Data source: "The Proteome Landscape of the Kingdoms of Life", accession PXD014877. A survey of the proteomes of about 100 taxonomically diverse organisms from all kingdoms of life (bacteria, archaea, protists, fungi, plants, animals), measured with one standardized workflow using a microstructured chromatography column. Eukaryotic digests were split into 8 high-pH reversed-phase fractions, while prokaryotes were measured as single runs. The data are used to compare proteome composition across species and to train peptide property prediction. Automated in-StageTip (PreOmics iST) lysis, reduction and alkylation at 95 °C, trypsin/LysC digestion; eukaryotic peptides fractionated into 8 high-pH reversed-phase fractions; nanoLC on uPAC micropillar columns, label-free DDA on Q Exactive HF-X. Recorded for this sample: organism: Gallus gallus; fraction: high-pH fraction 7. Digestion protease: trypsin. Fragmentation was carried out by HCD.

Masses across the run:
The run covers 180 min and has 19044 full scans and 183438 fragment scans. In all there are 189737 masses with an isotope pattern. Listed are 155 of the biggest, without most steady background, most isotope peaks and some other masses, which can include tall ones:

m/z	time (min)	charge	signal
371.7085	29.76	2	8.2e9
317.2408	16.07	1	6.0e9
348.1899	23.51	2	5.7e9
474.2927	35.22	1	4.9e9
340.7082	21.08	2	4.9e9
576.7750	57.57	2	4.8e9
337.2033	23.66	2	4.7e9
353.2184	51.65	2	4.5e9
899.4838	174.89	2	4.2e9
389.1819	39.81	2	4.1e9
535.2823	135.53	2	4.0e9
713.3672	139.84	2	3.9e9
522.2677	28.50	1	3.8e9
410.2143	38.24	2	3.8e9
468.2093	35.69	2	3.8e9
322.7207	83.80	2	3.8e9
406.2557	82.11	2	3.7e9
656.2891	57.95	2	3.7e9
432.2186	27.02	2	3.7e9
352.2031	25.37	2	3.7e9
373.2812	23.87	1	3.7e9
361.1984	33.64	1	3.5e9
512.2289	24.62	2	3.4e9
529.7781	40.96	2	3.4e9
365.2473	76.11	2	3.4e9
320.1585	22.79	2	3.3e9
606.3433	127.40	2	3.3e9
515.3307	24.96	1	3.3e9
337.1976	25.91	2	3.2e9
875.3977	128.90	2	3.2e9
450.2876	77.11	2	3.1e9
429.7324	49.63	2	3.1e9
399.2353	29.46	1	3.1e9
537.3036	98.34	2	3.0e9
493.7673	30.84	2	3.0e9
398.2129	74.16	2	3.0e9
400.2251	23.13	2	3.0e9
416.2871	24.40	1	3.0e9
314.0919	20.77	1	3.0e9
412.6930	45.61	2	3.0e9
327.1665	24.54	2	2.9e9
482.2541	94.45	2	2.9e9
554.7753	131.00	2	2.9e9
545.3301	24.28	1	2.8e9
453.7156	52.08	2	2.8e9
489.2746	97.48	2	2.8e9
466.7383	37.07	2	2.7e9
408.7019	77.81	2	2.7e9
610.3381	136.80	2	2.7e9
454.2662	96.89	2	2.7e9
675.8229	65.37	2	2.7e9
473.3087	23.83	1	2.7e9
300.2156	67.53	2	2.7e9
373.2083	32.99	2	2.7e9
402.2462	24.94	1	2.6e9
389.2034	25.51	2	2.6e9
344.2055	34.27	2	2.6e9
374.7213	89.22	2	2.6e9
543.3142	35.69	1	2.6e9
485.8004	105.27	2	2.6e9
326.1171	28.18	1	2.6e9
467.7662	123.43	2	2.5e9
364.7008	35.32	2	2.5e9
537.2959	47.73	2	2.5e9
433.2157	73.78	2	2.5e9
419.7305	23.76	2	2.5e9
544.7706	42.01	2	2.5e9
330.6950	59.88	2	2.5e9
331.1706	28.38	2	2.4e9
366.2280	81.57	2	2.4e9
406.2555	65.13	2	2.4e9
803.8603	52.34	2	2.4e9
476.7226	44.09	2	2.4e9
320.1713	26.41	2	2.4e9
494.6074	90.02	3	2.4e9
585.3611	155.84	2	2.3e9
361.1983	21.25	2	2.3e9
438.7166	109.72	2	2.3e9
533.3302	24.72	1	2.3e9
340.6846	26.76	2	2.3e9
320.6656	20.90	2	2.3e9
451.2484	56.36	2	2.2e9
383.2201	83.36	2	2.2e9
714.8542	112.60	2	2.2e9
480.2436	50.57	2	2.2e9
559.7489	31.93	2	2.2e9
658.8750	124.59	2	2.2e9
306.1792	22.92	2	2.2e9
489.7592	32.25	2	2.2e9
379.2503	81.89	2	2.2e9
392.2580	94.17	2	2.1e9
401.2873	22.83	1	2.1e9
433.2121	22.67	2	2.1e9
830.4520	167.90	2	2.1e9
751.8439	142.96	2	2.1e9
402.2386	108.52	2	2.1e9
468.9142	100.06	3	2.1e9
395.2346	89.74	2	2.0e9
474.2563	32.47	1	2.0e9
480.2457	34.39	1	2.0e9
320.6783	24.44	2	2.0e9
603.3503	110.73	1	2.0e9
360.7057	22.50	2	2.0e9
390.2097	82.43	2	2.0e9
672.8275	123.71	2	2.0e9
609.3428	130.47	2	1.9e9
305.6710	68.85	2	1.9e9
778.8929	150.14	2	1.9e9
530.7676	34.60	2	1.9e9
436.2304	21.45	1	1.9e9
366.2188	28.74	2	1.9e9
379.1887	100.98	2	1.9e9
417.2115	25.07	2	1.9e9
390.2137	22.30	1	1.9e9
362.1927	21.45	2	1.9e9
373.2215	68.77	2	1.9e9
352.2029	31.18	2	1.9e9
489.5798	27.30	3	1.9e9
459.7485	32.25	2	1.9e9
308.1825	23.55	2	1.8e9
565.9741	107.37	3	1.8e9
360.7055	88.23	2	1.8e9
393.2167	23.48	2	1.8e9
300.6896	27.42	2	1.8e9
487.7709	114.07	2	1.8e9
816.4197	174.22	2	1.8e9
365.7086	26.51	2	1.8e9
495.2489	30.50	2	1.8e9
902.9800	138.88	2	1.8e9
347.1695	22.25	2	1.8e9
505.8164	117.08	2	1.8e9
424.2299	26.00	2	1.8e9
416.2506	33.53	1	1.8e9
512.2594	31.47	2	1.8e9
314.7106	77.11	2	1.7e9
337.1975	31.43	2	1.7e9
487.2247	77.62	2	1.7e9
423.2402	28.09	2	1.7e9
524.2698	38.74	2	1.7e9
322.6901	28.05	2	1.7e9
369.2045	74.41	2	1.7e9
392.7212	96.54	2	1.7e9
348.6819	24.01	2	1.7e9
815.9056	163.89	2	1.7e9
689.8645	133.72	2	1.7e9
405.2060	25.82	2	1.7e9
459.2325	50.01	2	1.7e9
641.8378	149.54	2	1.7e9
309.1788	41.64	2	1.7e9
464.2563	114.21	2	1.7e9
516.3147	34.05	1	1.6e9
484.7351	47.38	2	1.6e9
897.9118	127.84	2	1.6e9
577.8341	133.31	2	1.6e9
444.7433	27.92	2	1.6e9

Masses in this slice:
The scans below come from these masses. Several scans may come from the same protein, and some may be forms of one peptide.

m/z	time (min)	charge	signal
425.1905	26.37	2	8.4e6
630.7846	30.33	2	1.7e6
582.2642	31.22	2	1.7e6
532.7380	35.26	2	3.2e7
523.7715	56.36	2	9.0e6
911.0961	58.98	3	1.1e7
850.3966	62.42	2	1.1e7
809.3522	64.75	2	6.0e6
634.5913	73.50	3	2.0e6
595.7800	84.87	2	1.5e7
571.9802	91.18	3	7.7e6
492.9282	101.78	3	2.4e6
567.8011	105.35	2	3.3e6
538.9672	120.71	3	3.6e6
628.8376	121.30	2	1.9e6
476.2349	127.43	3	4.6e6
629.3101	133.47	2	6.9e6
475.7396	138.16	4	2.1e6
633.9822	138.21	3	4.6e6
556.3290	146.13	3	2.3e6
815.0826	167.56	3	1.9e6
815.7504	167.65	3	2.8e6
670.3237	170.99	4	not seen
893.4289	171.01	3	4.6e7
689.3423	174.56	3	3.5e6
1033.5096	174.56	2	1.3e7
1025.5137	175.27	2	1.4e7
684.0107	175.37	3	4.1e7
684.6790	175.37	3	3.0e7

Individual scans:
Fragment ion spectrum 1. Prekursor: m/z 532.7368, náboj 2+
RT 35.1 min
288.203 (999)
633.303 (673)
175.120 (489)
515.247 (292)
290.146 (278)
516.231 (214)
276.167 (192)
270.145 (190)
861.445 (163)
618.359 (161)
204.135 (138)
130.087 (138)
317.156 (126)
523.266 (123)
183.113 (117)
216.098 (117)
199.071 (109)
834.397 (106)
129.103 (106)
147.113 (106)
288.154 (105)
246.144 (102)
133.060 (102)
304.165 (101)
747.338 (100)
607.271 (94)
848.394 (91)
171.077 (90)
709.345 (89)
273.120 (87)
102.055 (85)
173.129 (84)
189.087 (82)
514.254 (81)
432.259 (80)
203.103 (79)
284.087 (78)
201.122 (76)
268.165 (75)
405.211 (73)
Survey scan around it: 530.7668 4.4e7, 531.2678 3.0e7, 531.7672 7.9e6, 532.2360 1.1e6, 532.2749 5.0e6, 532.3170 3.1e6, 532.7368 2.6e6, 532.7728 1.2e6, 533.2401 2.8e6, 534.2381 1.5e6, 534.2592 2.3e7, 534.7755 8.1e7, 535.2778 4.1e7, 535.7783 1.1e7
Identified fragments: 633.303 y5, 175.120 y1, 276.167 y2, 317.156 y5 2+, 199.071 b2-H2O, 848.394 y7, 102.055 a1, 189.087 a2, 405.211 y3
Putative peptide: ESTNPMETR, probability 99%
Source protein: Prefoldin subunit 3 (PICALML, A0A8V0YM65)

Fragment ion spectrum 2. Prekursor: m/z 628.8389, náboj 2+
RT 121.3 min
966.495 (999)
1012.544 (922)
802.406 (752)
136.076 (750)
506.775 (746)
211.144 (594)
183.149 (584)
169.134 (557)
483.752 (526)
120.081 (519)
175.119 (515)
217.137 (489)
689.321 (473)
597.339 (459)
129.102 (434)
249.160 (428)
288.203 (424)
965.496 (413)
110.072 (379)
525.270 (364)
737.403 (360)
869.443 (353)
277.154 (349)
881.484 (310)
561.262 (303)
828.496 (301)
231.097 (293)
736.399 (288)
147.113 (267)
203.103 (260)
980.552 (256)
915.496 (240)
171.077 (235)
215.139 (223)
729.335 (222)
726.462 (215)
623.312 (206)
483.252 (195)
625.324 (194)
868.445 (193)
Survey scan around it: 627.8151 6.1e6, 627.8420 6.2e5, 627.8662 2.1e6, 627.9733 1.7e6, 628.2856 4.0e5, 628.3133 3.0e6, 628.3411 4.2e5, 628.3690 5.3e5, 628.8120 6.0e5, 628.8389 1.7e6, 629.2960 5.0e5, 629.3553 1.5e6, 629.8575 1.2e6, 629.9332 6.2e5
Identified fragments: 1012.544 y9, 802.406 y7, 506.775 y9 2+, 175.119 y1, 217.137 a2, 689.321 y6, 561.262 y5, 915.496 y8
Putative peptide: LMPLLQAEADR, probability 99%
Source protein: NADH dehydrogenase [ubiquinone] 1 alpha subcomplex subunit 13 (NDUFA13, A0A1D5P179)

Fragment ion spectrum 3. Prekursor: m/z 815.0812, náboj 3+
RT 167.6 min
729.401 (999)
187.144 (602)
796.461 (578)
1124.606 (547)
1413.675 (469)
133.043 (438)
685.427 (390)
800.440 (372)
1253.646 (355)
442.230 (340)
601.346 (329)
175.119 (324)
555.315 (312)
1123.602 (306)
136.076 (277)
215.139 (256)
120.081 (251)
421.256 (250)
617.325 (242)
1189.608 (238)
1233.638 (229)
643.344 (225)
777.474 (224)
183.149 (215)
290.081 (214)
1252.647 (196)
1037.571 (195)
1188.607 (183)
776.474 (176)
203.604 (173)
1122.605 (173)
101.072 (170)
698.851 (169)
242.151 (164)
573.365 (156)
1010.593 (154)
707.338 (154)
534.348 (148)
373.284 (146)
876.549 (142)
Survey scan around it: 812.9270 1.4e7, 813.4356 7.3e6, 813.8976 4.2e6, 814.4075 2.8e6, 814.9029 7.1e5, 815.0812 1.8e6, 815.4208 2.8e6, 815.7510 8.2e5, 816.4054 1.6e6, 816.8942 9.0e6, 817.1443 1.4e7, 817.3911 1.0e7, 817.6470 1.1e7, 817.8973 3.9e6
Identified fragments: 729.401 y9, 800.440 y10, 601.346 y7, 175.119 y1, 120.081 imm(F), 643.344 b6, 101.072 imm(Q), 242.151 internal LAG, 1010.593 y12
Putative peptide: FEGPLVGAGASQFDGPLAGAGGAGALR, probability 60%
Source protein: Pre-mRNA cleavage complex 2 protein Pcf11 (PCF11, A0A8V0Y3A9), if the peptide is right

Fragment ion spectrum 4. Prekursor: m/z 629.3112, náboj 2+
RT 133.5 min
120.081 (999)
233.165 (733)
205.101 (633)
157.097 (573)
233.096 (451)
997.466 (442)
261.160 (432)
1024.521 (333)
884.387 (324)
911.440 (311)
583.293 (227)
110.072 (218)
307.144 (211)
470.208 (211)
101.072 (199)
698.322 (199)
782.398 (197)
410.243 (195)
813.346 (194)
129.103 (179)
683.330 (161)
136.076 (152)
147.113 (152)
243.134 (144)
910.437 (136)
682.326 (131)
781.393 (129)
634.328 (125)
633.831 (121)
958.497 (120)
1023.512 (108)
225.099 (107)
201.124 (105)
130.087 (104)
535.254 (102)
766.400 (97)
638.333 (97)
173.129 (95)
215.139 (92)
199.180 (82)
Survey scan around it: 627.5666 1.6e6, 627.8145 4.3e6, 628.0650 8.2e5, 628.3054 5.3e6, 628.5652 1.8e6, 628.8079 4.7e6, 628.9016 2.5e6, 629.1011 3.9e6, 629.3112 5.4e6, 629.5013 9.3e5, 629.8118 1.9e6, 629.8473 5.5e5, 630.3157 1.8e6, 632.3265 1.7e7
Identified fragments: 120.081 imm(F), 233.165 a2, 997.466 y8, 261.160 b2, 884.387 y7, 583.293 y4, 307.144 y2, 470.208 y3, 698.322 y5, 813.346 y6, 129.103 y1-H2O, 136.076 imm(Y), 147.113 y1, 130.087 y1-NH3
Putative peptide: FLLADN[Deamidated]LYC[Carbamidomethyl]K, probability 99%
Source protein: Prefoldin subunit 3 (PICALML, A0A8V0YM65)

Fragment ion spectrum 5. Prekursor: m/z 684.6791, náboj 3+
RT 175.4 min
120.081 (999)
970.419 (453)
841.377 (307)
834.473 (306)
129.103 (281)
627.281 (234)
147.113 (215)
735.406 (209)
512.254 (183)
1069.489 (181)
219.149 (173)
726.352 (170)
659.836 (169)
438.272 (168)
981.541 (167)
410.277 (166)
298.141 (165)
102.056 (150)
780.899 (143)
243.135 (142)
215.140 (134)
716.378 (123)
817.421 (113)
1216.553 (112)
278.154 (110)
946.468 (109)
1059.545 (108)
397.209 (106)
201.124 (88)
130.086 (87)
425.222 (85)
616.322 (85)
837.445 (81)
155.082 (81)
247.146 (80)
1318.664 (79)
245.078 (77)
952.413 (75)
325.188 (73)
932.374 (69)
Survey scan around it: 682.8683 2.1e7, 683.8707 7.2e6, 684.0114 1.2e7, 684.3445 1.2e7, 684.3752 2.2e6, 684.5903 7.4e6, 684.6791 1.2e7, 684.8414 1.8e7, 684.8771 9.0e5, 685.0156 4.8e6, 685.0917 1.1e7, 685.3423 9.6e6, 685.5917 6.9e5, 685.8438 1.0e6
Identified fragments: 120.081 imm(F), 970.419 y8, 841.377 y7, 834.473 b9, 129.103 y1-H2O, 627.281 y5, 147.113 y1, 735.406 b8, 512.254 y4, 1069.489 y9, 219.149 internal VF-CO, 726.352 y6, 438.272 b5, 981.541 b10, 410.277 a5, 298.141 internal PEA, 102.056 imm(E), 1216.553 y10, 278.154 y2, 397.209 internal GIPE, 130.086 y1-NH3, 425.222 y3, 155.082 b2, 247.146 internal VF, 245.078 internal ED, 952.413 y8-H2O, 325.188 b4
Putative peptide: GPLGIPEAVFVEDVDSFMK at M+2, probability 99%
Source protein: Prefoldin subunit 3 (PICALML, A0A8V0YM65)

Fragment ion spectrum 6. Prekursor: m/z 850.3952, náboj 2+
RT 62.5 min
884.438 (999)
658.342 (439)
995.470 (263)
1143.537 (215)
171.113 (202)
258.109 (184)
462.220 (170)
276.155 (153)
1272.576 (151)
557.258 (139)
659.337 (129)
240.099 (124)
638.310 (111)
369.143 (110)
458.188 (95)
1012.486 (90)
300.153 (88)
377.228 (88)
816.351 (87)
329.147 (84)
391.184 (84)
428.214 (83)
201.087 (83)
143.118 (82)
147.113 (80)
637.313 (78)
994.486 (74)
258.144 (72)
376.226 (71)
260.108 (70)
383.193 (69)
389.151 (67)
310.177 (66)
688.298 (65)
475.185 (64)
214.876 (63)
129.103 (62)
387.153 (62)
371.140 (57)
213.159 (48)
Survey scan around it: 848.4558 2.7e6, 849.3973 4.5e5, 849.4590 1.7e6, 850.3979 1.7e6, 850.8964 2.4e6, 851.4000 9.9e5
Identified fragments: 884.438 y8, 658.342 y6, 995.470 y9-NH3, 1143.537 y10, 171.113 b2, 258.109 internal EQ, 462.220 y4, 276.155 y2, 1272.576 y11, 557.258 b5, 240.099 internal EQ-H2O, 369.143 internal EQE-H2O, 458.188 internal AEQE, 1012.486 y9, 300.153 b3, 816.351 b7, 329.147 internal AEQ, 391.184 y3, 428.214 b4, 201.087 internal AE, 143.118 a2, 147.113 y1, 994.486 y9-H2O, 258.144 y2-H2O, 260.108 internal MQ, 383.193 internal PVAD, 389.151 internal QEM, 688.298 b6, 129.103 y1-H2O, 387.153 internal EQE, 371.140 internal QEM-H2O
Putative peptide: VAEQEMQPEPVADEK, probability 99%
Source protein: Protein PALS1 (MPP5, E1C3F8)

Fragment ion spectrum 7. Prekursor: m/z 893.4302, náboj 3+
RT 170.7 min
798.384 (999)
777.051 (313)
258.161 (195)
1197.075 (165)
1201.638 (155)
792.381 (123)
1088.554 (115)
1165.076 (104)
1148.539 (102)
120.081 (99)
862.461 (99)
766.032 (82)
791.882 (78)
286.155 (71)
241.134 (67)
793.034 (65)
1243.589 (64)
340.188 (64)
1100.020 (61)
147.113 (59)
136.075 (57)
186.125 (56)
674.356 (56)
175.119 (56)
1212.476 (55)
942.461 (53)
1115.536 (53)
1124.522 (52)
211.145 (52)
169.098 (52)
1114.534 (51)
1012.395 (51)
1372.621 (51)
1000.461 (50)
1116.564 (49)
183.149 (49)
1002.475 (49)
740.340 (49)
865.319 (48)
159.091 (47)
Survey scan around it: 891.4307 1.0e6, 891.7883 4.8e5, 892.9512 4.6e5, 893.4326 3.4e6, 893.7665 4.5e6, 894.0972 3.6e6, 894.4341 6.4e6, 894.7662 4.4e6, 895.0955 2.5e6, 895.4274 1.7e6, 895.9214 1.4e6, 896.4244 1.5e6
Identified fragments: 798.384 y20 3+, 258.161 a2, 1197.075 y20 2+, 1165.076 y20-CH4SO 2+, 1148.539 y19 2+, 766.032 y19 3+, 286.155 b2, 1100.020 y18 2+, 147.113 y1, 136.075 imm(Y), 942.461 y15 2+, 159.091 imm(W)
Putative peptide: WVPPTVDELYYLRPPAEM[Oxidation]DNEK, probability 60%
Source protein: NADH dehydrogenase [ubiquinone] 1 alpha subcomplex subunit 13 (NDUFA13, A0A1D5P179), if the peptide is right

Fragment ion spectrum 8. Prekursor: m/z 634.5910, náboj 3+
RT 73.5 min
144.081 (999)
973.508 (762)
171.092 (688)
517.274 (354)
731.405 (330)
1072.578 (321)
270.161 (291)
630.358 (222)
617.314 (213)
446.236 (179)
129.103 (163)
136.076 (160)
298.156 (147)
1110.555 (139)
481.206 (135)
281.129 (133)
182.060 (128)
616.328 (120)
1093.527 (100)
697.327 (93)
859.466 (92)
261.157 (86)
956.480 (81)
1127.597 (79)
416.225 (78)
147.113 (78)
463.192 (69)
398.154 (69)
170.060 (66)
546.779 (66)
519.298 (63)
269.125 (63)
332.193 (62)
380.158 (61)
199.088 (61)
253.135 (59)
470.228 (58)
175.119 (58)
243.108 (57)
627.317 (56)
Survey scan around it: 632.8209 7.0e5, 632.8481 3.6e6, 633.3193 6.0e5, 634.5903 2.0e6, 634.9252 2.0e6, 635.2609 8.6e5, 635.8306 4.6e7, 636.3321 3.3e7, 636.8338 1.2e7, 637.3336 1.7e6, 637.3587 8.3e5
Identified fragments: 136.076 imm(Y), 697.327 y7-H3PO4, 416.225 y4, 398.154 y7 2+, 175.119 y1
Putative peptide: YDDPDKEPFPDS[Phospho]PGSR, probability 55%
Source protein: Pre-mRNA cleavage complex 2 protein Pcf11 (PCF11, A0A8V0Y3A9), if the peptide is right

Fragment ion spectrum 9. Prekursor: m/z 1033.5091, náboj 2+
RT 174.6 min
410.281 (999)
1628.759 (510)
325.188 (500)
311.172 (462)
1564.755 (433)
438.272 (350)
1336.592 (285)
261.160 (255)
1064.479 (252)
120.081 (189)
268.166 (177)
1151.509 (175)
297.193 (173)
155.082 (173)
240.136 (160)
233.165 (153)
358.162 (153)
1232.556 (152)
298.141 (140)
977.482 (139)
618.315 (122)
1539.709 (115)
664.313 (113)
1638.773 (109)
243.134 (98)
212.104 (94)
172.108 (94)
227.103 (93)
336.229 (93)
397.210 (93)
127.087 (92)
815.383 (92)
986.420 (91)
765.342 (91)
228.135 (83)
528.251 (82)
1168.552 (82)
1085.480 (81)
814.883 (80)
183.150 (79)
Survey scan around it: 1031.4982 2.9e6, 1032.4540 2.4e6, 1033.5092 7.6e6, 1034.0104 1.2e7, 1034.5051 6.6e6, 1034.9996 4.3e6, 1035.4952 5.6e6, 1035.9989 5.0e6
Identified fragments: 1628.759 y14, 325.188 b4, 1564.755 y14-CH4SO, 438.272 b5, 120.081 imm(F), 268.166 b3, 297.193 a4, 155.082 b2, 1232.556 y10, 298.141 internal PEA, 397.210 internal GIPE, 127.087 a2, 815.383 y14 2+ isotope, 986.420 y8, 528.251 y4, 1168.552 y10-CH4SO, 1085.480 y9, 814.883 y14 2+
Putative peptide: GPLGIPEAVFVEDVDSFM[Oxidation]K, probability 90%
Source protein: Prefoldin subunit 3 (PICALML, A0A8V0YM65)

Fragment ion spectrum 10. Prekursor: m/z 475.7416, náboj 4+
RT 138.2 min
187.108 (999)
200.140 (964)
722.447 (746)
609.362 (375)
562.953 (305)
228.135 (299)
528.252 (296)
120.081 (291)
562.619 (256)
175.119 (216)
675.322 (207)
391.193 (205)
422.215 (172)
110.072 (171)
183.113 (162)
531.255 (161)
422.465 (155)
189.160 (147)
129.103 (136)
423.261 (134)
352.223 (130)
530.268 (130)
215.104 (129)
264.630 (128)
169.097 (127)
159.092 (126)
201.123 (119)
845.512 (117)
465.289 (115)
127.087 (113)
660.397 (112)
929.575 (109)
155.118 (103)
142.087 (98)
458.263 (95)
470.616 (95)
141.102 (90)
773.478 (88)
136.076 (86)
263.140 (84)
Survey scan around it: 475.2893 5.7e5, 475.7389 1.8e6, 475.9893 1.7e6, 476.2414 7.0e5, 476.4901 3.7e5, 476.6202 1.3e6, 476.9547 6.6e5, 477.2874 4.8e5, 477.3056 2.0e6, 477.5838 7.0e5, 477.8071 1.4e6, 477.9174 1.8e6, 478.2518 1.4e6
Identified fragments: 187.108 a2, 562.953 y14 3+ isotope, 528.252 y4, 120.081 imm(F), 562.619 y14 3+, 175.119 y1, 675.322 y5, 391.193 y3, 422.215 y14 4+, 110.072 imm(H), 531.255 y9 2+, 422.465 y14 4+ isotope, 530.268 y13 3+, 215.104 b2, 264.630 y4 2+, 159.092 imm(W)
Putative peptide: DVPGWK[Carbamidomethyl]VGESLFHTDR, probability 35%
Source protein: NADH dehydrogenase [ubiquinone] 1 alpha subcomplex subunit 13 (NDUFA13, A0A1D5P179), if the peptide is right

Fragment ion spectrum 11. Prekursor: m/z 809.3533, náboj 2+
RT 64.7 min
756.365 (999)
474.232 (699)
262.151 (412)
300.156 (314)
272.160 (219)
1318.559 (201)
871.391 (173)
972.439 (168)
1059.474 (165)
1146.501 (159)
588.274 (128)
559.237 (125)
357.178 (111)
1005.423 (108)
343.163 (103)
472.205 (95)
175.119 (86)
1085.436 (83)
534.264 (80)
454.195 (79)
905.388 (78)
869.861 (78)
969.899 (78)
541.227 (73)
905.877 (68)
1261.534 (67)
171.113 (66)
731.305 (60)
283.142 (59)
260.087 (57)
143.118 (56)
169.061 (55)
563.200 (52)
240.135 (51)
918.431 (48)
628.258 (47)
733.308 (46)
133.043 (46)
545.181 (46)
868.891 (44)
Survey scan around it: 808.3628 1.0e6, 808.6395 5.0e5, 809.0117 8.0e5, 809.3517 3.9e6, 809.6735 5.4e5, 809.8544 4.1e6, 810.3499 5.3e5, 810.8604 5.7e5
Identified fragments: 756.365 y7, 474.232 y4, 262.151 y2, 300.156 b3, 272.160 a3, 1318.559 y13, 871.391 y8, 972.439 y9, 1059.474 y10, 1146.501 y11, 588.274 y5, 559.237 b6, 357.178 b4, 343.163 internal GLGD, 472.205 b5, 175.119 y1, 454.195 b5-H2O, 541.227 b6-H2O, 1261.534 y12, 171.113 internal GL, 283.142 internal PAN, 260.087 internal GDS, 143.118 internal GL-CO, 169.061 b2-H2O, 628.258 b7-H2O
Putative peptide: [Acetyl]-SGLGDSSTDPANPDSR, probability 99%
Source protein: Nuclear receptor coactivator (NCOA1, Q5F393)

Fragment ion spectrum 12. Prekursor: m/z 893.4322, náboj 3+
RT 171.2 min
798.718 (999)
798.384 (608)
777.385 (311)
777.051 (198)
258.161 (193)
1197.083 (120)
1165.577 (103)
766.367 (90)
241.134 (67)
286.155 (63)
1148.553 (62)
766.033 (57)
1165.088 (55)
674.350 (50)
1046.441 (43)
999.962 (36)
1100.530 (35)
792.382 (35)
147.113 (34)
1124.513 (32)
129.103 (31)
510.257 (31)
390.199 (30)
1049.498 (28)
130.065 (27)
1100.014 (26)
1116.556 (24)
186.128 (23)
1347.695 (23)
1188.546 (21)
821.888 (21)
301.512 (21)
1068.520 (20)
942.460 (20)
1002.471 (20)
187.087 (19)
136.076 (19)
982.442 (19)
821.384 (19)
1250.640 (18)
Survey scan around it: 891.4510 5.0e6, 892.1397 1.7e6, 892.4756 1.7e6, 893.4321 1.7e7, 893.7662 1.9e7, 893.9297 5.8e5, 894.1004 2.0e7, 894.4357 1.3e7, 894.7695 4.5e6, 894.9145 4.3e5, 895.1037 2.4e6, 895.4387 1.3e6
Identified fragments: 798.718 y20 3+ isotope, 798.384 y20 3+, 777.385 b7-H2O, 258.161 a2, 1197.083 y20 2+, 766.367 y19 3+ isotope, 286.155 b2, 1148.553 y19 2+, 766.033 y19 3+, 1046.441 y9, 999.962 y16 2+, 147.113 y1, 129.103 y1-H2O, 510.257 internal PPTVD, 390.199 y3, 1049.498 y17 2+, 1100.014 y18 2+, 1188.546 y20-NH3 2+, 821.888 y13 2+ isotope, 942.460 y15 2+, 187.087 y3-NH3 2+, 136.076 imm(Y), 821.384 y13 2+
Putative peptide: WVPPTVDELYYLRPPAEM[Oxidation]DNEK, probability 90%
Source protein: NADH dehydrogenase [ubiquinone] 1 alpha subcomplex subunit 13 (NDUFA13, A0A1D5P179)

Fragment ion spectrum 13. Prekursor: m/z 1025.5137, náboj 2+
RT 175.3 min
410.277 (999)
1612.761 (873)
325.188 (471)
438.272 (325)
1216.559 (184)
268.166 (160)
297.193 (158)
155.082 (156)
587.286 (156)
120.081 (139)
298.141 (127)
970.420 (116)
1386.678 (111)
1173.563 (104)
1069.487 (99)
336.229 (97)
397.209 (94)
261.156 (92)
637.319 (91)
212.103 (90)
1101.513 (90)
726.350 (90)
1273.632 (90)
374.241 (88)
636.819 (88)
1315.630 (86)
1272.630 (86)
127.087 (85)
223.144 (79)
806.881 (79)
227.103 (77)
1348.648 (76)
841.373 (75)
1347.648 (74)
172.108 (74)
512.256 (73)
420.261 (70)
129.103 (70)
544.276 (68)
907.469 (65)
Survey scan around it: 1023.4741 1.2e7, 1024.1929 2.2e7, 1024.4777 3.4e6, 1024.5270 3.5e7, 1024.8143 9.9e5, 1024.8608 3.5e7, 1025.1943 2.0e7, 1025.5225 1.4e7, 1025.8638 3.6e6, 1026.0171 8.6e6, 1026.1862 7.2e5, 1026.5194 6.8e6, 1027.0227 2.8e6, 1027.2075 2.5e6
Relative to scan 9, this peptide measures about 15.99 Da lighter. Shared peaks include scan 9's b2, b3, b4 and b5. Moved by the same mass: scan 9's y4 to 512.256, y8 to 970.420, y9 to 1069.487, y10 to 1216.559, y14 to 1612.761.
Identified fragments: 410.277 a5, 1612.761 y14, 325.188 b4, 438.272 b5, 1216.559 y10, 268.166 b3, 297.193 a4, 155.082 b2, 120.081 imm(F), 298.141 internal PEA, 970.420 y8, 1069.487 y9, 397.209 internal GIPE, 726.350 y6, 1315.630 y11, 127.087 a2, 806.881 y14 2+, 227.103 internal PE, 841.373 y7, 512.256 y4, 420.261 b5-H2O, 129.103 y1-H2O, 544.276 internal PEAVF
Putative peptide: GPLGIPEAVFVEDVDSFMK, probability 99%
Source protein: Prefoldin subunit 3 (PICALML, A0A8V0YM65)

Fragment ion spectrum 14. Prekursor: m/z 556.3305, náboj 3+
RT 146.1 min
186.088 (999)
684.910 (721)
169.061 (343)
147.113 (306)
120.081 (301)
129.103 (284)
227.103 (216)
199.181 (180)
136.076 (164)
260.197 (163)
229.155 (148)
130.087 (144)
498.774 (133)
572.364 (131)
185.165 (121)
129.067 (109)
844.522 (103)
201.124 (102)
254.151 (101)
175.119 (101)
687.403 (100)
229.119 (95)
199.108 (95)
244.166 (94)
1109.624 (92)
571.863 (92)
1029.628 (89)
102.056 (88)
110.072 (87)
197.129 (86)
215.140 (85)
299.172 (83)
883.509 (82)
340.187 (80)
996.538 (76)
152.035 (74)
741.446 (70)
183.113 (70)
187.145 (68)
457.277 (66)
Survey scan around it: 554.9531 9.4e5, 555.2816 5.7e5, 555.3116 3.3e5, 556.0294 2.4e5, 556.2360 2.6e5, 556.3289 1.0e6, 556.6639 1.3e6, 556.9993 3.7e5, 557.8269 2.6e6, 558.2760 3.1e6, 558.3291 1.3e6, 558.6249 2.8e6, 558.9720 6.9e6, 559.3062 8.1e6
Identified fragments: 186.088 b2, 684.910 y11 2+, 169.061 b2-NH3, 147.113 y1, 129.103 y1-H2O, 227.103 internal PE, 260.197 y2, 130.087 y1-NH3, 844.522 y7, 199.108 internal PE-CO, 571.863 y9 2+, 1029.628 y8, 102.056 imm(E), 197.129 internal TL-H2O, 215.140 internal TL, 299.172 b3, 340.187 internal IPE, 741.446 y12 2+, 187.145 y3 2+
Putative peptide: GQIPEIK[Carbamidomethyl]QTLEILK, probability 90%
Source protein: Prefoldin subunit 3 (PICALML, A0A8V0YM65)

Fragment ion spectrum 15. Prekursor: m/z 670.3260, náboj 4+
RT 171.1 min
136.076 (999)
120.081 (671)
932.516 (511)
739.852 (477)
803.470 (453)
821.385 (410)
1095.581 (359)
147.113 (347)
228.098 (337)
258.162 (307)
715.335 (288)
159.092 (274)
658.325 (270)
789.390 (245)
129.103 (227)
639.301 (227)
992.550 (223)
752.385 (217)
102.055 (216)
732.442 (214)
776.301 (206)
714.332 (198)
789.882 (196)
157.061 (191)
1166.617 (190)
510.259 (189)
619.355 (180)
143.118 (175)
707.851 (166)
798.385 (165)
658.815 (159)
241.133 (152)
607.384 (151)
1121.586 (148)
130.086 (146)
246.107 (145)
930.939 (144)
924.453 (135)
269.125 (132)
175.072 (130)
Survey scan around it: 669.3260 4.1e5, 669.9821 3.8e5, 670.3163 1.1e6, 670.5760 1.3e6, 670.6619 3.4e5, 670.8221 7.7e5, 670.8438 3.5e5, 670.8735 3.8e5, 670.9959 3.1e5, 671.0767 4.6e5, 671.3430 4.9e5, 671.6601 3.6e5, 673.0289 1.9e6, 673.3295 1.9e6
The same neutral mass as scan 12, in a different charge state and at about the same time. Recurring here: that scan's y1, y13 2+ and y20 3+.
Identified fragments: 136.076 imm(Y), 739.852 y12 2+, 821.385 y13 2+, 147.113 y1, 258.162 a2, 159.092 imm(W), 658.325 y11 2+, 789.390 y13-CH4SO 2+, 129.103 y1-H2O, 639.301 internal PPTVDE, 102.055 imm(E), 510.259 internal PPTVD, 707.851 y12-CH4SO 2+, 798.385 y20 3+, 130.086 y1-NH3, 924.453 b8
Putative peptide: WVPPTVDELYYLRPPAEM[Oxidation]DNEK, probability 90%
Source protein: NADH dehydrogenase [ubiquinone] 1 alpha subcomplex subunit 13 (NDUFA13, A0A1D5P179)
Likely interfering peptide: SSAYEALMEIVK [z=2] - 175.072 b2, 246.107 b3, 619.355 y5, 803.470 y7, 932.516 y8, 1095.581 y9, 1166.617 y10

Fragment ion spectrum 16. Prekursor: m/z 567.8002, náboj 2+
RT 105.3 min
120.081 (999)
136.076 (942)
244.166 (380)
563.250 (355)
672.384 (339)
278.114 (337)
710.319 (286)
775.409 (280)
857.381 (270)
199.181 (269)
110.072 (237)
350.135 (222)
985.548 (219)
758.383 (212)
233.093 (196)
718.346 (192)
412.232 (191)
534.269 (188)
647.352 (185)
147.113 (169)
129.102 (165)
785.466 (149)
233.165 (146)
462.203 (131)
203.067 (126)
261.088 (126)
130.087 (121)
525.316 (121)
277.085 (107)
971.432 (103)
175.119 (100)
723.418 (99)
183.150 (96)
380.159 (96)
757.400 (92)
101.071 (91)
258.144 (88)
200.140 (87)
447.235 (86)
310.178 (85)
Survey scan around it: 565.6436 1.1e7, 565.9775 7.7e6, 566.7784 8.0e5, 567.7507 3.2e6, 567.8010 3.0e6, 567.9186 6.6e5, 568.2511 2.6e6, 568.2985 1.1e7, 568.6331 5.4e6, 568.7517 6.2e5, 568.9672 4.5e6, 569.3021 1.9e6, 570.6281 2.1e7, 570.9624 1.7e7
Identified fragments: 120.081 imm(F), 672.384 y5, 110.072 imm(H), 350.135 b3, 412.232 y3, 147.113 y1, 129.102 y1-H2O, 785.466 y6, 203.067 b2, 130.087 y1-NH3, 525.316 y4, 101.071 imm(Q), 258.144 y2-NH3
Putative peptide: SDFLFIHQK, probability 99%
Source protein: DNA endonuclease RBBP8 (RBBP8, A0A8V0XG43)

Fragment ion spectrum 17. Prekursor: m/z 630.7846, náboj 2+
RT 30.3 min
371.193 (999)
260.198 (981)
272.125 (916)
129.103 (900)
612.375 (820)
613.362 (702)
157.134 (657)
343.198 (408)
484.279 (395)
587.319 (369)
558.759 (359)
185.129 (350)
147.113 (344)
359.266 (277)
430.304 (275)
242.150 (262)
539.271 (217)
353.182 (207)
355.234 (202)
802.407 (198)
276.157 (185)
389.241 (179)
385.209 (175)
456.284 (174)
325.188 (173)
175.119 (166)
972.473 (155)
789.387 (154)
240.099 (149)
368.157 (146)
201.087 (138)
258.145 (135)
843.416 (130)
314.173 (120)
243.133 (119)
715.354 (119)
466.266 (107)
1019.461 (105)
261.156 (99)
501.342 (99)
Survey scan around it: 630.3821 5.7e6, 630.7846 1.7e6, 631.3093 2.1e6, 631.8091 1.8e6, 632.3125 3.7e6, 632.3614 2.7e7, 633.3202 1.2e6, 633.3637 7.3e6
Identified fragments: 129.103 y1-H2O, 558.759 y13 2+, 147.113 y1, 802.407 y10, 1019.461 y12, 261.156 y3
Putative peptide: SGPGC[Carbamidomethyl]GEAAAAAGGK, probability 90%
Source protein: Prefoldin subunit 3 (PICALML, A0A8V0YM65)

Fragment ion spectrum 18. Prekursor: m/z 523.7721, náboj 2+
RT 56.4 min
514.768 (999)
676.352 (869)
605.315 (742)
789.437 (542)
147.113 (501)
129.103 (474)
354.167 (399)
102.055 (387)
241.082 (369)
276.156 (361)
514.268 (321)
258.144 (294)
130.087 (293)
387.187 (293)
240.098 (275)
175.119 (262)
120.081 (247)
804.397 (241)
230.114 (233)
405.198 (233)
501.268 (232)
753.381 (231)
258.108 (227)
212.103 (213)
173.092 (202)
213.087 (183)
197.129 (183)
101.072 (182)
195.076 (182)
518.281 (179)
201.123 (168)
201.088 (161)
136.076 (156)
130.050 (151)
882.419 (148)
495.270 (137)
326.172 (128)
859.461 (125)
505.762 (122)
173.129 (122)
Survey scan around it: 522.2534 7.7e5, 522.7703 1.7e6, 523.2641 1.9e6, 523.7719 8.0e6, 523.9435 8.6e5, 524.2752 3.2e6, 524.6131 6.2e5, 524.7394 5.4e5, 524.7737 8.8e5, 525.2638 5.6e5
Identified fragments: 514.768 precursor-H2O 2+, 676.352 y6, 605.315 y5, 789.437 y7, 147.113 y1, 129.103 y1-H2O, 354.167 b3-NH3, 102.055 imm(E), 241.082 b2-NH3, 276.156 y2, 258.144 y2-H2O, 130.087 y1-NH3, 387.187 y3-H2O, 240.098 b2-H2O, 230.114 a2, 405.198 y3, 753.381 b7-H2O, 258.108 b2, 101.072 a1, 518.281 y4, 201.123 internal SI, 882.419 b8-H2O, 173.129 internal SI-CO
Putative peptide: QELASIEEK, probability 99%
Source protein: Transmembrane and coiled-coil domain protein 3 (TMCC3, Q9ULS5, Homo sapiens)

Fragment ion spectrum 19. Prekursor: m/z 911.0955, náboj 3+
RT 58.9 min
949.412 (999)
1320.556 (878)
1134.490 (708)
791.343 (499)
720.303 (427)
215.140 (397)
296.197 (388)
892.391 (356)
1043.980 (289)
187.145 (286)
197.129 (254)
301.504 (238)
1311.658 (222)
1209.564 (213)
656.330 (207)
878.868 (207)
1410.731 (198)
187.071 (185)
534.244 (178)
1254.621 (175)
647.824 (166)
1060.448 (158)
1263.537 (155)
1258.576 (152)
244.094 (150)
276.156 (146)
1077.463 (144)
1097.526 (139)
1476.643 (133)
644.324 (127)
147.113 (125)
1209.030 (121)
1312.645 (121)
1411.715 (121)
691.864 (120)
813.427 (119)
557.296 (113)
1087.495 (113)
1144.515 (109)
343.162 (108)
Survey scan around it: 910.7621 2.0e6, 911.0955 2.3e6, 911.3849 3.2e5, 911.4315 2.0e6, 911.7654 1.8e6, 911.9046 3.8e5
Identified fragments: 949.412 y9, 1134.490 y11, 791.343 y7, 720.303 y6, 215.140 b2, 296.197 b3-H2O, 892.391 y8, 187.145 a2, 197.129 b2-H2O, 1209.564 y23 2+, 187.071 internal EG, 534.244 y4, 1254.621 b12, 1060.448 y10-NH3, 1263.537 y12, 244.094 internal EN, 276.156 y2, 1077.463 y10, 644.324 b6, 147.113 y1, 557.296 b5, 343.162 internal VEN
Putative peptide: LTVENSPKQEAGITEGQGTAGEEEEK, probability 90%
Source protein: Density-regulated protein (DENR, A0A8D1PND3, Sus scrofa)

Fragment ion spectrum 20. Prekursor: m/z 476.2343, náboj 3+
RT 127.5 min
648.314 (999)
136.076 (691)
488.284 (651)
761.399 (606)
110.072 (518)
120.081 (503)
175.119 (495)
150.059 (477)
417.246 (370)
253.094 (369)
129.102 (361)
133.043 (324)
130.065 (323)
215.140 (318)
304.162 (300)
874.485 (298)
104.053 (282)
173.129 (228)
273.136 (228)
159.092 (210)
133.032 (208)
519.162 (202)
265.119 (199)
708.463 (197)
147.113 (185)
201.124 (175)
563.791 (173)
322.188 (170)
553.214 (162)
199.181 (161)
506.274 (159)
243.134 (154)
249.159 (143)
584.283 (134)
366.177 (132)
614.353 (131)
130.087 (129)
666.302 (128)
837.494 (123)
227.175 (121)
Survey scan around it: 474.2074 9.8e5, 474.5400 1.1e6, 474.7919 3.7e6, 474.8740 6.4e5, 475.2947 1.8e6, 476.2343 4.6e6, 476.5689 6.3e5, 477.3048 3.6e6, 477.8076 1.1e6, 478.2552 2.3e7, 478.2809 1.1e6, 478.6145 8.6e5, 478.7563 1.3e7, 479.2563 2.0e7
Identified fragments: 648.314 y5, 488.284 y4, 761.399 y6, 110.072 imm(H), 175.119 y1, 417.246 y3, 253.094 internal DH, 133.043 imm(C(cam)), 215.140 internal IE-CO, 304.162 y2, 874.485 y7, 273.136 a2, 159.092 imm(W), 563.791 y9 2+, 553.214 b4, 199.181 internal IL-CO, 506.274 y8 2+, 243.134 internal IE, 366.177 internal DHI, 666.302 b5, 227.175 internal IL
Putative peptide: NWDHILC[Carbamidomethyl]AIER, probability 50% or NWDHIIC[Carbamidomethyl]AIER, probability 50%
Source protein: Transmembrane and coiled-coil domain protein 3 (TMCC3, Q9ULS5, Homo sapiens)

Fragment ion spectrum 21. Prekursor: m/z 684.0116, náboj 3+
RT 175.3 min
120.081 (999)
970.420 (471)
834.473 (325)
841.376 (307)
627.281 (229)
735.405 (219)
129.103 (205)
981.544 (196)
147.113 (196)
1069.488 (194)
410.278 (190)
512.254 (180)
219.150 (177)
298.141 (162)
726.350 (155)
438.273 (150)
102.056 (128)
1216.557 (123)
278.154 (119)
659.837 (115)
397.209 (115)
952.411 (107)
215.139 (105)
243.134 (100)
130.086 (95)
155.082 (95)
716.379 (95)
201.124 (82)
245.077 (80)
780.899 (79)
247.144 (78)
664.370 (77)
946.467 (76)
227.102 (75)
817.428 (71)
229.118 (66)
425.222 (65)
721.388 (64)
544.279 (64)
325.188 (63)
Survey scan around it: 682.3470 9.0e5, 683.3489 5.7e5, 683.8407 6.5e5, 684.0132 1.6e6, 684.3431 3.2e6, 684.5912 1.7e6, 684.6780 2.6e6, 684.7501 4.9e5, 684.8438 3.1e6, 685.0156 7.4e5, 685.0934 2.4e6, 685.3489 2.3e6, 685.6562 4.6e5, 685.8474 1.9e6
The same neutral mass as scan 13, in a different charge state and at about the same time. Recurring here: that scan's b4, b5, y4, y6, y7, y8, y9 and y10.
Identified fragments: 120.081 imm(F), 970.420 y8, 834.473 b9, 841.376 y7, 627.281 y5, 735.405 b8, 129.103 y1-H2O, 981.544 b10, 147.113 y1, 1069.488 y9, 410.278 a5, 512.254 y4, 219.150 internal VF-CO, 298.141 internal PEA, 726.350 y6, 438.273 b5, 102.056 imm(E), 1216.557 y10, 278.154 y2, 397.209 internal GIPE, 952.411 y8-H2O, 130.086 y1-NH3, 155.082 b2, 201.124 internal VE-CO, 245.077 internal ED, 247.144 internal VF, 664.370 b7, 227.102 internal PE, 229.118 internal VE, 425.222 y3, 544.279 internal PEAVF, 325.188 b4
Putative peptide: GPLGIPEAVFVEDVDSFMK, probability 99%
Source protein: Prefoldin subunit 3 (PICALML, A0A8V0YM65)

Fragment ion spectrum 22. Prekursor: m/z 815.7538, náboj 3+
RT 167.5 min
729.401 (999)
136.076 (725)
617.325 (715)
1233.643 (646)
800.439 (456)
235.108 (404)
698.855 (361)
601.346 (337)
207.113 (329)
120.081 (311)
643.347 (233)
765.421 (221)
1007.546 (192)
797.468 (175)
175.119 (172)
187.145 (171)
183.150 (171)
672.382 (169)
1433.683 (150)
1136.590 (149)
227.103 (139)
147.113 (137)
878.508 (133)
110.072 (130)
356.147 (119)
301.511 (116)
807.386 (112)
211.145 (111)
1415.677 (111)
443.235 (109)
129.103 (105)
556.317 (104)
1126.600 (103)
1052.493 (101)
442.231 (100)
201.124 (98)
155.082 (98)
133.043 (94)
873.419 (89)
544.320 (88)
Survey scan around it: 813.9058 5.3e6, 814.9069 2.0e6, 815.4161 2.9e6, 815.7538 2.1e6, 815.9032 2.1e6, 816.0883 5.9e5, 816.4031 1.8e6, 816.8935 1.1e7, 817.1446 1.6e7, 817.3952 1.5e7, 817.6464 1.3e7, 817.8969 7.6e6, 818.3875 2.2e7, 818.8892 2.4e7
Identified fragments: 729.401 y9, 800.439 y10, 601.346 y7, 120.081 imm(F), 643.347 b6, 175.119 y1, 672.382 y8, 1433.683 b15, 1415.677 b15-H2O, 544.320 y6
Putative peptide: FEGPLVGAGASQFDGPLAGAGGAGALR at M+2, probability 90%
Source protein: Pre-mRNA cleavage complex 2 protein Pcf11 (PCF11, A0A8V0Y3A9)

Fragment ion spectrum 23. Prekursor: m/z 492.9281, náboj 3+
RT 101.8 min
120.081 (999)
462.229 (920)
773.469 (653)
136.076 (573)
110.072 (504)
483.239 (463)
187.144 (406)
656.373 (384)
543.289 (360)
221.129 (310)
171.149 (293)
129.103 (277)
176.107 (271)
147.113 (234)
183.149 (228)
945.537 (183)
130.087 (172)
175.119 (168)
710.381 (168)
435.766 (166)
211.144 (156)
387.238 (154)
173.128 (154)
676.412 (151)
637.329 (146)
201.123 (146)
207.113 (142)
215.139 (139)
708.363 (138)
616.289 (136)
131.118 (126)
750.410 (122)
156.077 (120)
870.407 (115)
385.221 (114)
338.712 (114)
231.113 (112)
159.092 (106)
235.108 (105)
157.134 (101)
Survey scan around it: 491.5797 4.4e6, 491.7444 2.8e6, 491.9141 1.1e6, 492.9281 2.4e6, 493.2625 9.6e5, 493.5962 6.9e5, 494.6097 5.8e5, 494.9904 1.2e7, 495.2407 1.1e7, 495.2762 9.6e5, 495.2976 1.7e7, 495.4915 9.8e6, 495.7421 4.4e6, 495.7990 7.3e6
Identified fragments: 120.081 imm(F), 110.072 imm(H), 656.373 y6, 543.289 y5, 221.129 a2, 129.103 y1-H2O, 147.113 y1, 130.087 y1-NH3, 385.221 y3, 231.113 b2-H2O
Putative peptide: FTLSDGTVLSAHTK, probability 90%
Source protein: Nuclear receptor coactivator (NCOA1, Q5F393)

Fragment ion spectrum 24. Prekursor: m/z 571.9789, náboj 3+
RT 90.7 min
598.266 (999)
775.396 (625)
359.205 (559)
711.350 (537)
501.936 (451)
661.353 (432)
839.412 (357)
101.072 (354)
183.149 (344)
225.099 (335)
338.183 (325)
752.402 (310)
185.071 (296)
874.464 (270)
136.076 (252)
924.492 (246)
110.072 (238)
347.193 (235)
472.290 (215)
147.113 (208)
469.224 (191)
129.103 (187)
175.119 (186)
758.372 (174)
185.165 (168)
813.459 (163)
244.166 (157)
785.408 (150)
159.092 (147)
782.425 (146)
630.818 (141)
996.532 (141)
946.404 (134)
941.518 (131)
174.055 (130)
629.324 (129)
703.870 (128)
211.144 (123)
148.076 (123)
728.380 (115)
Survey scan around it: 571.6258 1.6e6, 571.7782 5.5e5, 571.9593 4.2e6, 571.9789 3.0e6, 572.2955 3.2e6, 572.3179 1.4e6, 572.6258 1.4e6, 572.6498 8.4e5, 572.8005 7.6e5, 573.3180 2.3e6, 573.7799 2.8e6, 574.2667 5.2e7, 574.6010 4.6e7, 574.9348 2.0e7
Identified fragments: 501.936 y14 3+, 183.149 a2, 338.183 internal SIH, 752.402 y14 2+, 110.072 imm(H), 147.113 y1, 129.103 y1-H2O, 244.166 y2, 629.324 b12 2+, 703.870 y13 2+, 211.144 b2
Putative peptide: PLPPNVNTSSIHVNPK, probability 60%
Source protein: Pre-mRNA cleavage complex 2 protein Pcf11 (PCF11, A0A8V0Y3A9), if the peptide is right

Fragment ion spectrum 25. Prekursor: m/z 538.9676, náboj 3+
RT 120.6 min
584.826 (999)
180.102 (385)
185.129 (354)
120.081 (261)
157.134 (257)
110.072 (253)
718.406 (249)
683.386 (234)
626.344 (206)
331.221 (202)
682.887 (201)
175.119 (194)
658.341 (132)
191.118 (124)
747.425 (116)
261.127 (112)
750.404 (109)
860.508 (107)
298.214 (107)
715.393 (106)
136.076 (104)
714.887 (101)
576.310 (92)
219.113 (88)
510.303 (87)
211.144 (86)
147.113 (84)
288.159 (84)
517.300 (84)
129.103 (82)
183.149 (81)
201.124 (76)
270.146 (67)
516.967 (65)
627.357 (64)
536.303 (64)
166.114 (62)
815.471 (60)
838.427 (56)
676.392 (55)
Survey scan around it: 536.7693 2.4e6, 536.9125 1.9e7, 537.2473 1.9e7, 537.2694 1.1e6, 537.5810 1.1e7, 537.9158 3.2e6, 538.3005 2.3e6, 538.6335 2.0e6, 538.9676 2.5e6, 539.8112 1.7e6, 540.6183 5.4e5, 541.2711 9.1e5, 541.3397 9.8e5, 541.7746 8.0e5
Identified fragments: 584.826 y10 2+, 185.129 b2, 157.134 a2, 718.406 y13-CH4SO 2+, 683.386 y12-CH4SO 2+ isotope, 626.344 y11-CH4SO 2+, 331.221 y2, 682.887 y12-CH4SO 2+, 175.119 y1, 658.341 y11 2+, 261.127 internal LM[Oxidation], 750.404 y13 2+, 298.214 b3, 715.393 y12 2+ isotope, 714.887 y12 2+, 576.310 y10-NH3 2+, 211.144 internal PL, 517.300 precursor-CH4SO 3+ isotope, 183.149 internal PL-CO, 516.967 precursor-CH4SO 3+, 536.303 y9 2+, 166.114 y2 2+
Putative peptide: IALM[Oxidation]PLLQAEADRR at M+2, probability 99%
Source protein: NADH dehydrogenase [ubiquinone] 1 alpha subcomplex subunit 13 (NDUFA13, A0A1D5P179)

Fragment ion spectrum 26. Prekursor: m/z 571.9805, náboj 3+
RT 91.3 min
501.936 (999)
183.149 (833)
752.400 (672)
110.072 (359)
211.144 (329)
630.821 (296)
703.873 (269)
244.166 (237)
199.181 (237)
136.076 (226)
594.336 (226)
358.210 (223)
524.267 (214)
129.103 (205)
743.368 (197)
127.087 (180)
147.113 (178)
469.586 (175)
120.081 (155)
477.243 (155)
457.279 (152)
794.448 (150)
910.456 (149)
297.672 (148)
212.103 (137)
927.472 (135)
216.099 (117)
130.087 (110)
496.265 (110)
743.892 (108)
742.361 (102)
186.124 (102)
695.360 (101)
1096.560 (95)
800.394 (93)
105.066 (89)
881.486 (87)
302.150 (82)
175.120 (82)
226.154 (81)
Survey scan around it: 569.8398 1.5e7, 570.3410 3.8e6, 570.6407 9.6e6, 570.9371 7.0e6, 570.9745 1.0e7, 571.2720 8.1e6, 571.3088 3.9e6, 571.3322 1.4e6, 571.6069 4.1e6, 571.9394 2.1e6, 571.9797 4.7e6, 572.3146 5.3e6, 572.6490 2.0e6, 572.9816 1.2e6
Identified fragments: 501.936 y14 3+, 183.149 a2, 752.400 y14 2+, 110.072 imm(H), 211.144 b2, 703.873 y13 2+, 244.166 y2, 594.336 y5, 358.210 y3, 129.103 y1-H2O, 147.113 y1, 469.586 y13 3+, 457.279 y4, 794.448 y7, 297.672 y5 2+, 212.103 internal PN, 216.099 internal NT, 130.087 y1-NH3, 743.892 y14-NH3 2+, 695.360 y13-NH3 2+, 881.486 y8, 226.154 y2-H2O
Putative peptide: PLPPNVNTSSIHVNPK, probability 99%
Source protein: Pre-mRNA cleavage complex 2 protein Pcf11 (PCF11, A0A8V0Y3A9)

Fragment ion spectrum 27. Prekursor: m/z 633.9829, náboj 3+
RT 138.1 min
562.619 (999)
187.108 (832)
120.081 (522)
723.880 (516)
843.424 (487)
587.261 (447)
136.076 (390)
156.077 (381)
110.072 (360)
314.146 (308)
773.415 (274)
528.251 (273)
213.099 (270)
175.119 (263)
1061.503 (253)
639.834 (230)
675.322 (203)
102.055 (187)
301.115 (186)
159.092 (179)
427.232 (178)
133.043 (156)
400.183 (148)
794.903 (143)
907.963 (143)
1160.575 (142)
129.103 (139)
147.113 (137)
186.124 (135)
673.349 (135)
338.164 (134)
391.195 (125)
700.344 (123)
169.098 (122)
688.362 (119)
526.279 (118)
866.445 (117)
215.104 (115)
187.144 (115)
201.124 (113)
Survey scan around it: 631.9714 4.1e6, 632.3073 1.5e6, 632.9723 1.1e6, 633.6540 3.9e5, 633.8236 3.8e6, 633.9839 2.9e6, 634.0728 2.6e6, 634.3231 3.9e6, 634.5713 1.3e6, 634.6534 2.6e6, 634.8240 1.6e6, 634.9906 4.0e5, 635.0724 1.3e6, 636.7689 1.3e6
Identified fragments: 562.619 y14 3+, 187.108 a2, 120.081 imm(F), 843.424 y14 2+, 110.072 imm(H), 528.251 y4, 175.119 y1, 1061.503 y9, 675.322 y5, 102.055 imm(E), 159.092 imm(W), 794.903 y13 2+, 1160.575 y10, 673.349 y11 2+, 338.164 y5 2+, 391.195 y3, 526.279 internal PGWK[Carbamidomethyl], 215.104 b2, 201.124 internal SL
Putative peptide: DVPGWK[Carbamidomethyl]VGESLFHTDR, probability 90%
Source protein: NADH dehydrogenase [ubiquinone] 1 alpha subcomplex subunit 13 (NDUFA13, A0A1D5P179)

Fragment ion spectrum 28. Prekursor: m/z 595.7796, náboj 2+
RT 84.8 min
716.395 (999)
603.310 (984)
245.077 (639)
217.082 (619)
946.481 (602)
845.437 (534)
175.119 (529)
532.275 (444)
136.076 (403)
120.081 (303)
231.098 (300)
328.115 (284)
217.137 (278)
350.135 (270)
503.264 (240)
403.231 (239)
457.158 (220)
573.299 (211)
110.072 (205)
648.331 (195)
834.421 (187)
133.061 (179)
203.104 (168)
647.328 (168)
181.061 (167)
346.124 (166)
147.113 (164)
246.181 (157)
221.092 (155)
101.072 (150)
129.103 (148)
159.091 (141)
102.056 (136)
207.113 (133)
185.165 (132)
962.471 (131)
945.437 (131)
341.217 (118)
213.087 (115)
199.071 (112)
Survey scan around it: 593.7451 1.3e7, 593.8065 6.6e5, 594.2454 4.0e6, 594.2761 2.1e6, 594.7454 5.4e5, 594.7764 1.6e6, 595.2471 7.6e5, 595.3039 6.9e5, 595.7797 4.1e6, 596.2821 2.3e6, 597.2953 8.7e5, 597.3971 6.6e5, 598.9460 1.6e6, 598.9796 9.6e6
Identified fragments: 716.395 y6, 603.310 y5, 245.077 b2, 217.082 a2, 946.481 y8, 845.437 y7, 175.119 y1, 532.275 y4, 231.098 internal ET, 328.115 b3-H2O, 403.231 y3, 457.158 b4-H2O, 203.104 internal ET-CO, 346.124 b3, 102.056 imm(E), 213.087 internal ET-H2O
Putative peptide: DETELAELDR, probability 99%
Source protein: Nuclear receptor coactivator (NCOA1, Q5F393)

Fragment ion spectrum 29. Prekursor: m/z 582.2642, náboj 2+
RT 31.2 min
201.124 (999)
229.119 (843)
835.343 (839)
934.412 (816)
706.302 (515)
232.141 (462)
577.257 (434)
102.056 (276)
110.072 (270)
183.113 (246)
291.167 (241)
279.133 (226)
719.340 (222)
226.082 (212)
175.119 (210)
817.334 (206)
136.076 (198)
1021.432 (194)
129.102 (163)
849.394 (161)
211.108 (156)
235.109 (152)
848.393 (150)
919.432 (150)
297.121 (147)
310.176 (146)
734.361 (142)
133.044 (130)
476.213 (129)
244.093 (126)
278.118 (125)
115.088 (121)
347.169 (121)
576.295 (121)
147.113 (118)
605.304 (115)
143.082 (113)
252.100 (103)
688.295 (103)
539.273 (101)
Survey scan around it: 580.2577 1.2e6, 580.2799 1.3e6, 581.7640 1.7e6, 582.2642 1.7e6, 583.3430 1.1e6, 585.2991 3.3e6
Identified fragments: 102.056 a1, 291.167 y3, 719.340 y6, 226.082 b2-H2O, 129.102 y1-H2O, 849.394 y7 isotope, 848.393 y7, 919.432 y8, 297.121 b3-H2O, 244.093 b2, 147.113 y1, 605.304 y5
Putative peptide: ENAENWQGSK at M+1, probability 99%
Source protein: Pre-mRNA cleavage complex 2 protein Pcf11 (PCF11, A0A8V0Y3A9)

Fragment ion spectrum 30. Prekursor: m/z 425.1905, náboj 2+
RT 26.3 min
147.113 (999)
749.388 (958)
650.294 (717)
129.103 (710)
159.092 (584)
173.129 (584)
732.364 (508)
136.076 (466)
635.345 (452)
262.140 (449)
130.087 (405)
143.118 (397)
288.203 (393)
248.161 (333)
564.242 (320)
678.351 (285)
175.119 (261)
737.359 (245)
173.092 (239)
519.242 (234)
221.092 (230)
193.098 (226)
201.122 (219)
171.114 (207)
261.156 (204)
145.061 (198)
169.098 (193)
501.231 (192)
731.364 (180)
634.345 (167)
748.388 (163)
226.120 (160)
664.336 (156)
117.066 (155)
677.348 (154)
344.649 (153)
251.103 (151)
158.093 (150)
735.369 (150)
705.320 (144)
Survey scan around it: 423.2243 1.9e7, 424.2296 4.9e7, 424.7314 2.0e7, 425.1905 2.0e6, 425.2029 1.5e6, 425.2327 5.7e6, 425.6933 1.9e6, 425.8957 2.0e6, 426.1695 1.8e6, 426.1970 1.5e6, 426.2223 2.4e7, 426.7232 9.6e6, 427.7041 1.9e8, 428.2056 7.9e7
Identified fragments: 147.113 y1, 129.103 y1-H2O, 159.092 imm(W), 130.087 y1-NH3, 519.242 y4, 261.156 y2, 145.061 b2, 501.231 y4-H2O, 117.066 a2, 344.649 y5-NH3 2+, 705.320 y5
Putative peptide: SGWEENK, probability 95%
Source protein: Pre-mRNA cleavage complex 2 protein Pcf11 (PCF11, A0A8V0Y3A9)

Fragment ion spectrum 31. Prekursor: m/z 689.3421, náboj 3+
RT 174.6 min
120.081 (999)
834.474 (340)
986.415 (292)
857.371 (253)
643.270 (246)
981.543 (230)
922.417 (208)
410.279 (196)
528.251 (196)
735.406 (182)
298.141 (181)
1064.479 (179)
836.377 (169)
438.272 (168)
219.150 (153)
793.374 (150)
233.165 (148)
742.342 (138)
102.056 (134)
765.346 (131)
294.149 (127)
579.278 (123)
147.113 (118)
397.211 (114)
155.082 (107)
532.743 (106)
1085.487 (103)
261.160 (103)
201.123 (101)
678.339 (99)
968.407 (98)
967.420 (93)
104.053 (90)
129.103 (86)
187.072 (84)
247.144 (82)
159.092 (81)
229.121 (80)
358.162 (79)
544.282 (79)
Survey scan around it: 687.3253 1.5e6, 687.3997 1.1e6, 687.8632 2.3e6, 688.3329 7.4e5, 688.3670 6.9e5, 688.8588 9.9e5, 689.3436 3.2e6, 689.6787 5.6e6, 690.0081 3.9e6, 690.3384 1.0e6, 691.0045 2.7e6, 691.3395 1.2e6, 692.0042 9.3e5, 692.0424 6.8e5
The same neutral mass as scan 9, in a different charge state and at about the same time. Recurring here: that scan's b2, b5, y4, y8 and y9.
Identified fragments: 120.081 imm(F), 834.474 b9, 986.415 y8, 857.371 y7, 981.543 b10, 922.417 y8-CH4SO, 410.279 a5, 528.251 y4, 735.406 b8, 298.141 internal PEA, 438.272 b5, 219.150 internal VF-CO, 793.374 y7-CH4SO, 742.342 y6, 102.056 imm(E), 294.149 y2, 579.278 y5-CH4SO, 147.113 y1, 397.211 internal GIPE, 155.082 b2, 1085.487 y9, 968.407 y8-H2O, 104.053 imm(M), 129.103 y1-H2O, 247.144 internal VF, 544.282 internal PEAVF
Putative peptide: GPLGIPEAVFVEDVDSFM[Oxidation]K, probability 99%
Source protein: Prefoldin subunit 3 (PICALML, A0A8V0YM65)

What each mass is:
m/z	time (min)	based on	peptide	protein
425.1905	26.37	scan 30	SGWEENK	PCF11
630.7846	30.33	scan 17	SGPGC[Carbamidomethyl]GEAAAAAGGK	PICALML
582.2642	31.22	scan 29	ENAENWQGSK at M+1	PCF11
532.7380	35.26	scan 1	ESTNPMETR	PICALML
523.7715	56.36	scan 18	QELASIEEK	TMCC3
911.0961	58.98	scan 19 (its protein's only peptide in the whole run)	LTVENSPKQEAGITEGQGTAGEEEEK	DENR (rests on one peptide)
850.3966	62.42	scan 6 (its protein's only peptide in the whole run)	VAEQEMQPEPVADEK	MPP5 (rests on one peptide)
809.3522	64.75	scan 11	[Acetyl]-SGLGDSSTDPANPDSR	NCOA1
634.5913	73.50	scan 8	YDDPDKEPFPDS[Phospho]PGSR (uncertain)	PCF11, if the peptide is right
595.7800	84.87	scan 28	DETELAELDR	NCOA1
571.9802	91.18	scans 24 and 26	PLPPNVNTSSIHVNPK	PCF11
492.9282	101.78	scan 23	FTLSDGTVLSAHTK	NCOA1
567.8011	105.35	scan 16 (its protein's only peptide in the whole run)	SDFLFIHQK	RBBP8 (rests on one peptide)
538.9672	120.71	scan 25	IALM[Oxidation]PLLQAEADRR at M+2	NDUFA13
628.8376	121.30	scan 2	LMPLLQAEADR	NDUFA13
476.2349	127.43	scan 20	NWDHILC[Carbamidomethyl]AIER (I or L uncertain)	TMCC3
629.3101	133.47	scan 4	FLLADN[Deamidated]LYC[Carbamidomethyl]K	PICALML
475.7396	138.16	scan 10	DVPGWK[Carbamidomethyl]VGESLFHTDR (only a guess)	NDUFA13, if the peptide is right
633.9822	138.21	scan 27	DVPGWK[Carbamidomethyl]VGESLFHTDR	NDUFA13
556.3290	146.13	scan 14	GQIPEIK[Carbamidomethyl]QTLEILK	PICALML
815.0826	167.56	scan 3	FEGPLVGAGASQFDGPLAGAGGAGALR (uncertain)	PCF11, if the peptide is right
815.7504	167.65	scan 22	FEGPLVGAGASQFDGPLAGAGGAGALR at M+2	PCF11
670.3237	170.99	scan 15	WVPPTVDELYYLRPPAEM[Oxidation]DNEK	NDUFA13
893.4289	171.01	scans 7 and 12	WVPPTVDELYYLRPPAEM[Oxidation]DNEK	NDUFA13
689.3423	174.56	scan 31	GPLGIPEAVFVEDVDSFM[Oxidation]K	PICALML
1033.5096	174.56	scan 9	GPLGIPEAVFVEDVDSFM[Oxidation]K	PICALML
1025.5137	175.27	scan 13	GPLGIPEAVFVEDVDSFMK	PICALML
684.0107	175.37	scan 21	GPLGIPEAVFVEDVDSFMK	PICALML
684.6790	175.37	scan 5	GPLGIPEAVFVEDVDSFMK at M+2	PICALML

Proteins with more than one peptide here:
- Scans 1, 4, 5, 9, 13, 14, 17, 21 and 31: 5 peptides of Prefoldin subunit 3 (PICALML, A0A8V0YM65). These scans cover residues 7-21, 23-41, 78-91 and 98-116 of its 193 residues.
- Scans 2, 12, 15, 25 and 27: 4 peptides of NADH dehydrogenase [ubiquinone] 1 alpha subcomplex subunit 13 (NDUFA13, A0A1D5P179). These scans cover residues 69-82 and 100-137 of its 144 residues. Scans 7 and 10 may belong here too.
- Scans 11, 23 and 28: 3 peptides of Nuclear receptor coactivator (NCOA1, Q5F393). These scans cover residues 2-17, 328-341 and 1015-1024 of its 1510 residues.
- Scans 18 and 20: 2 peptides of Transmembrane and coiled-coil domain protein 3 (TMCC3, Q9ULS5, Homo sapiens). These scans cover residues 356-364 and 462-472 of its 477 residues.
- Scans 22, 26, 29 and 30: 4 peptides of Pre-mRNA cleavage complex 2 protein Pcf11 (PCF11, A0A8V0Y3A9). These scans cover residues 148-163, 579-588, 595-601 and 976-1002 of its 1690 residues. Scans 3, 8 and 24 may belong here too.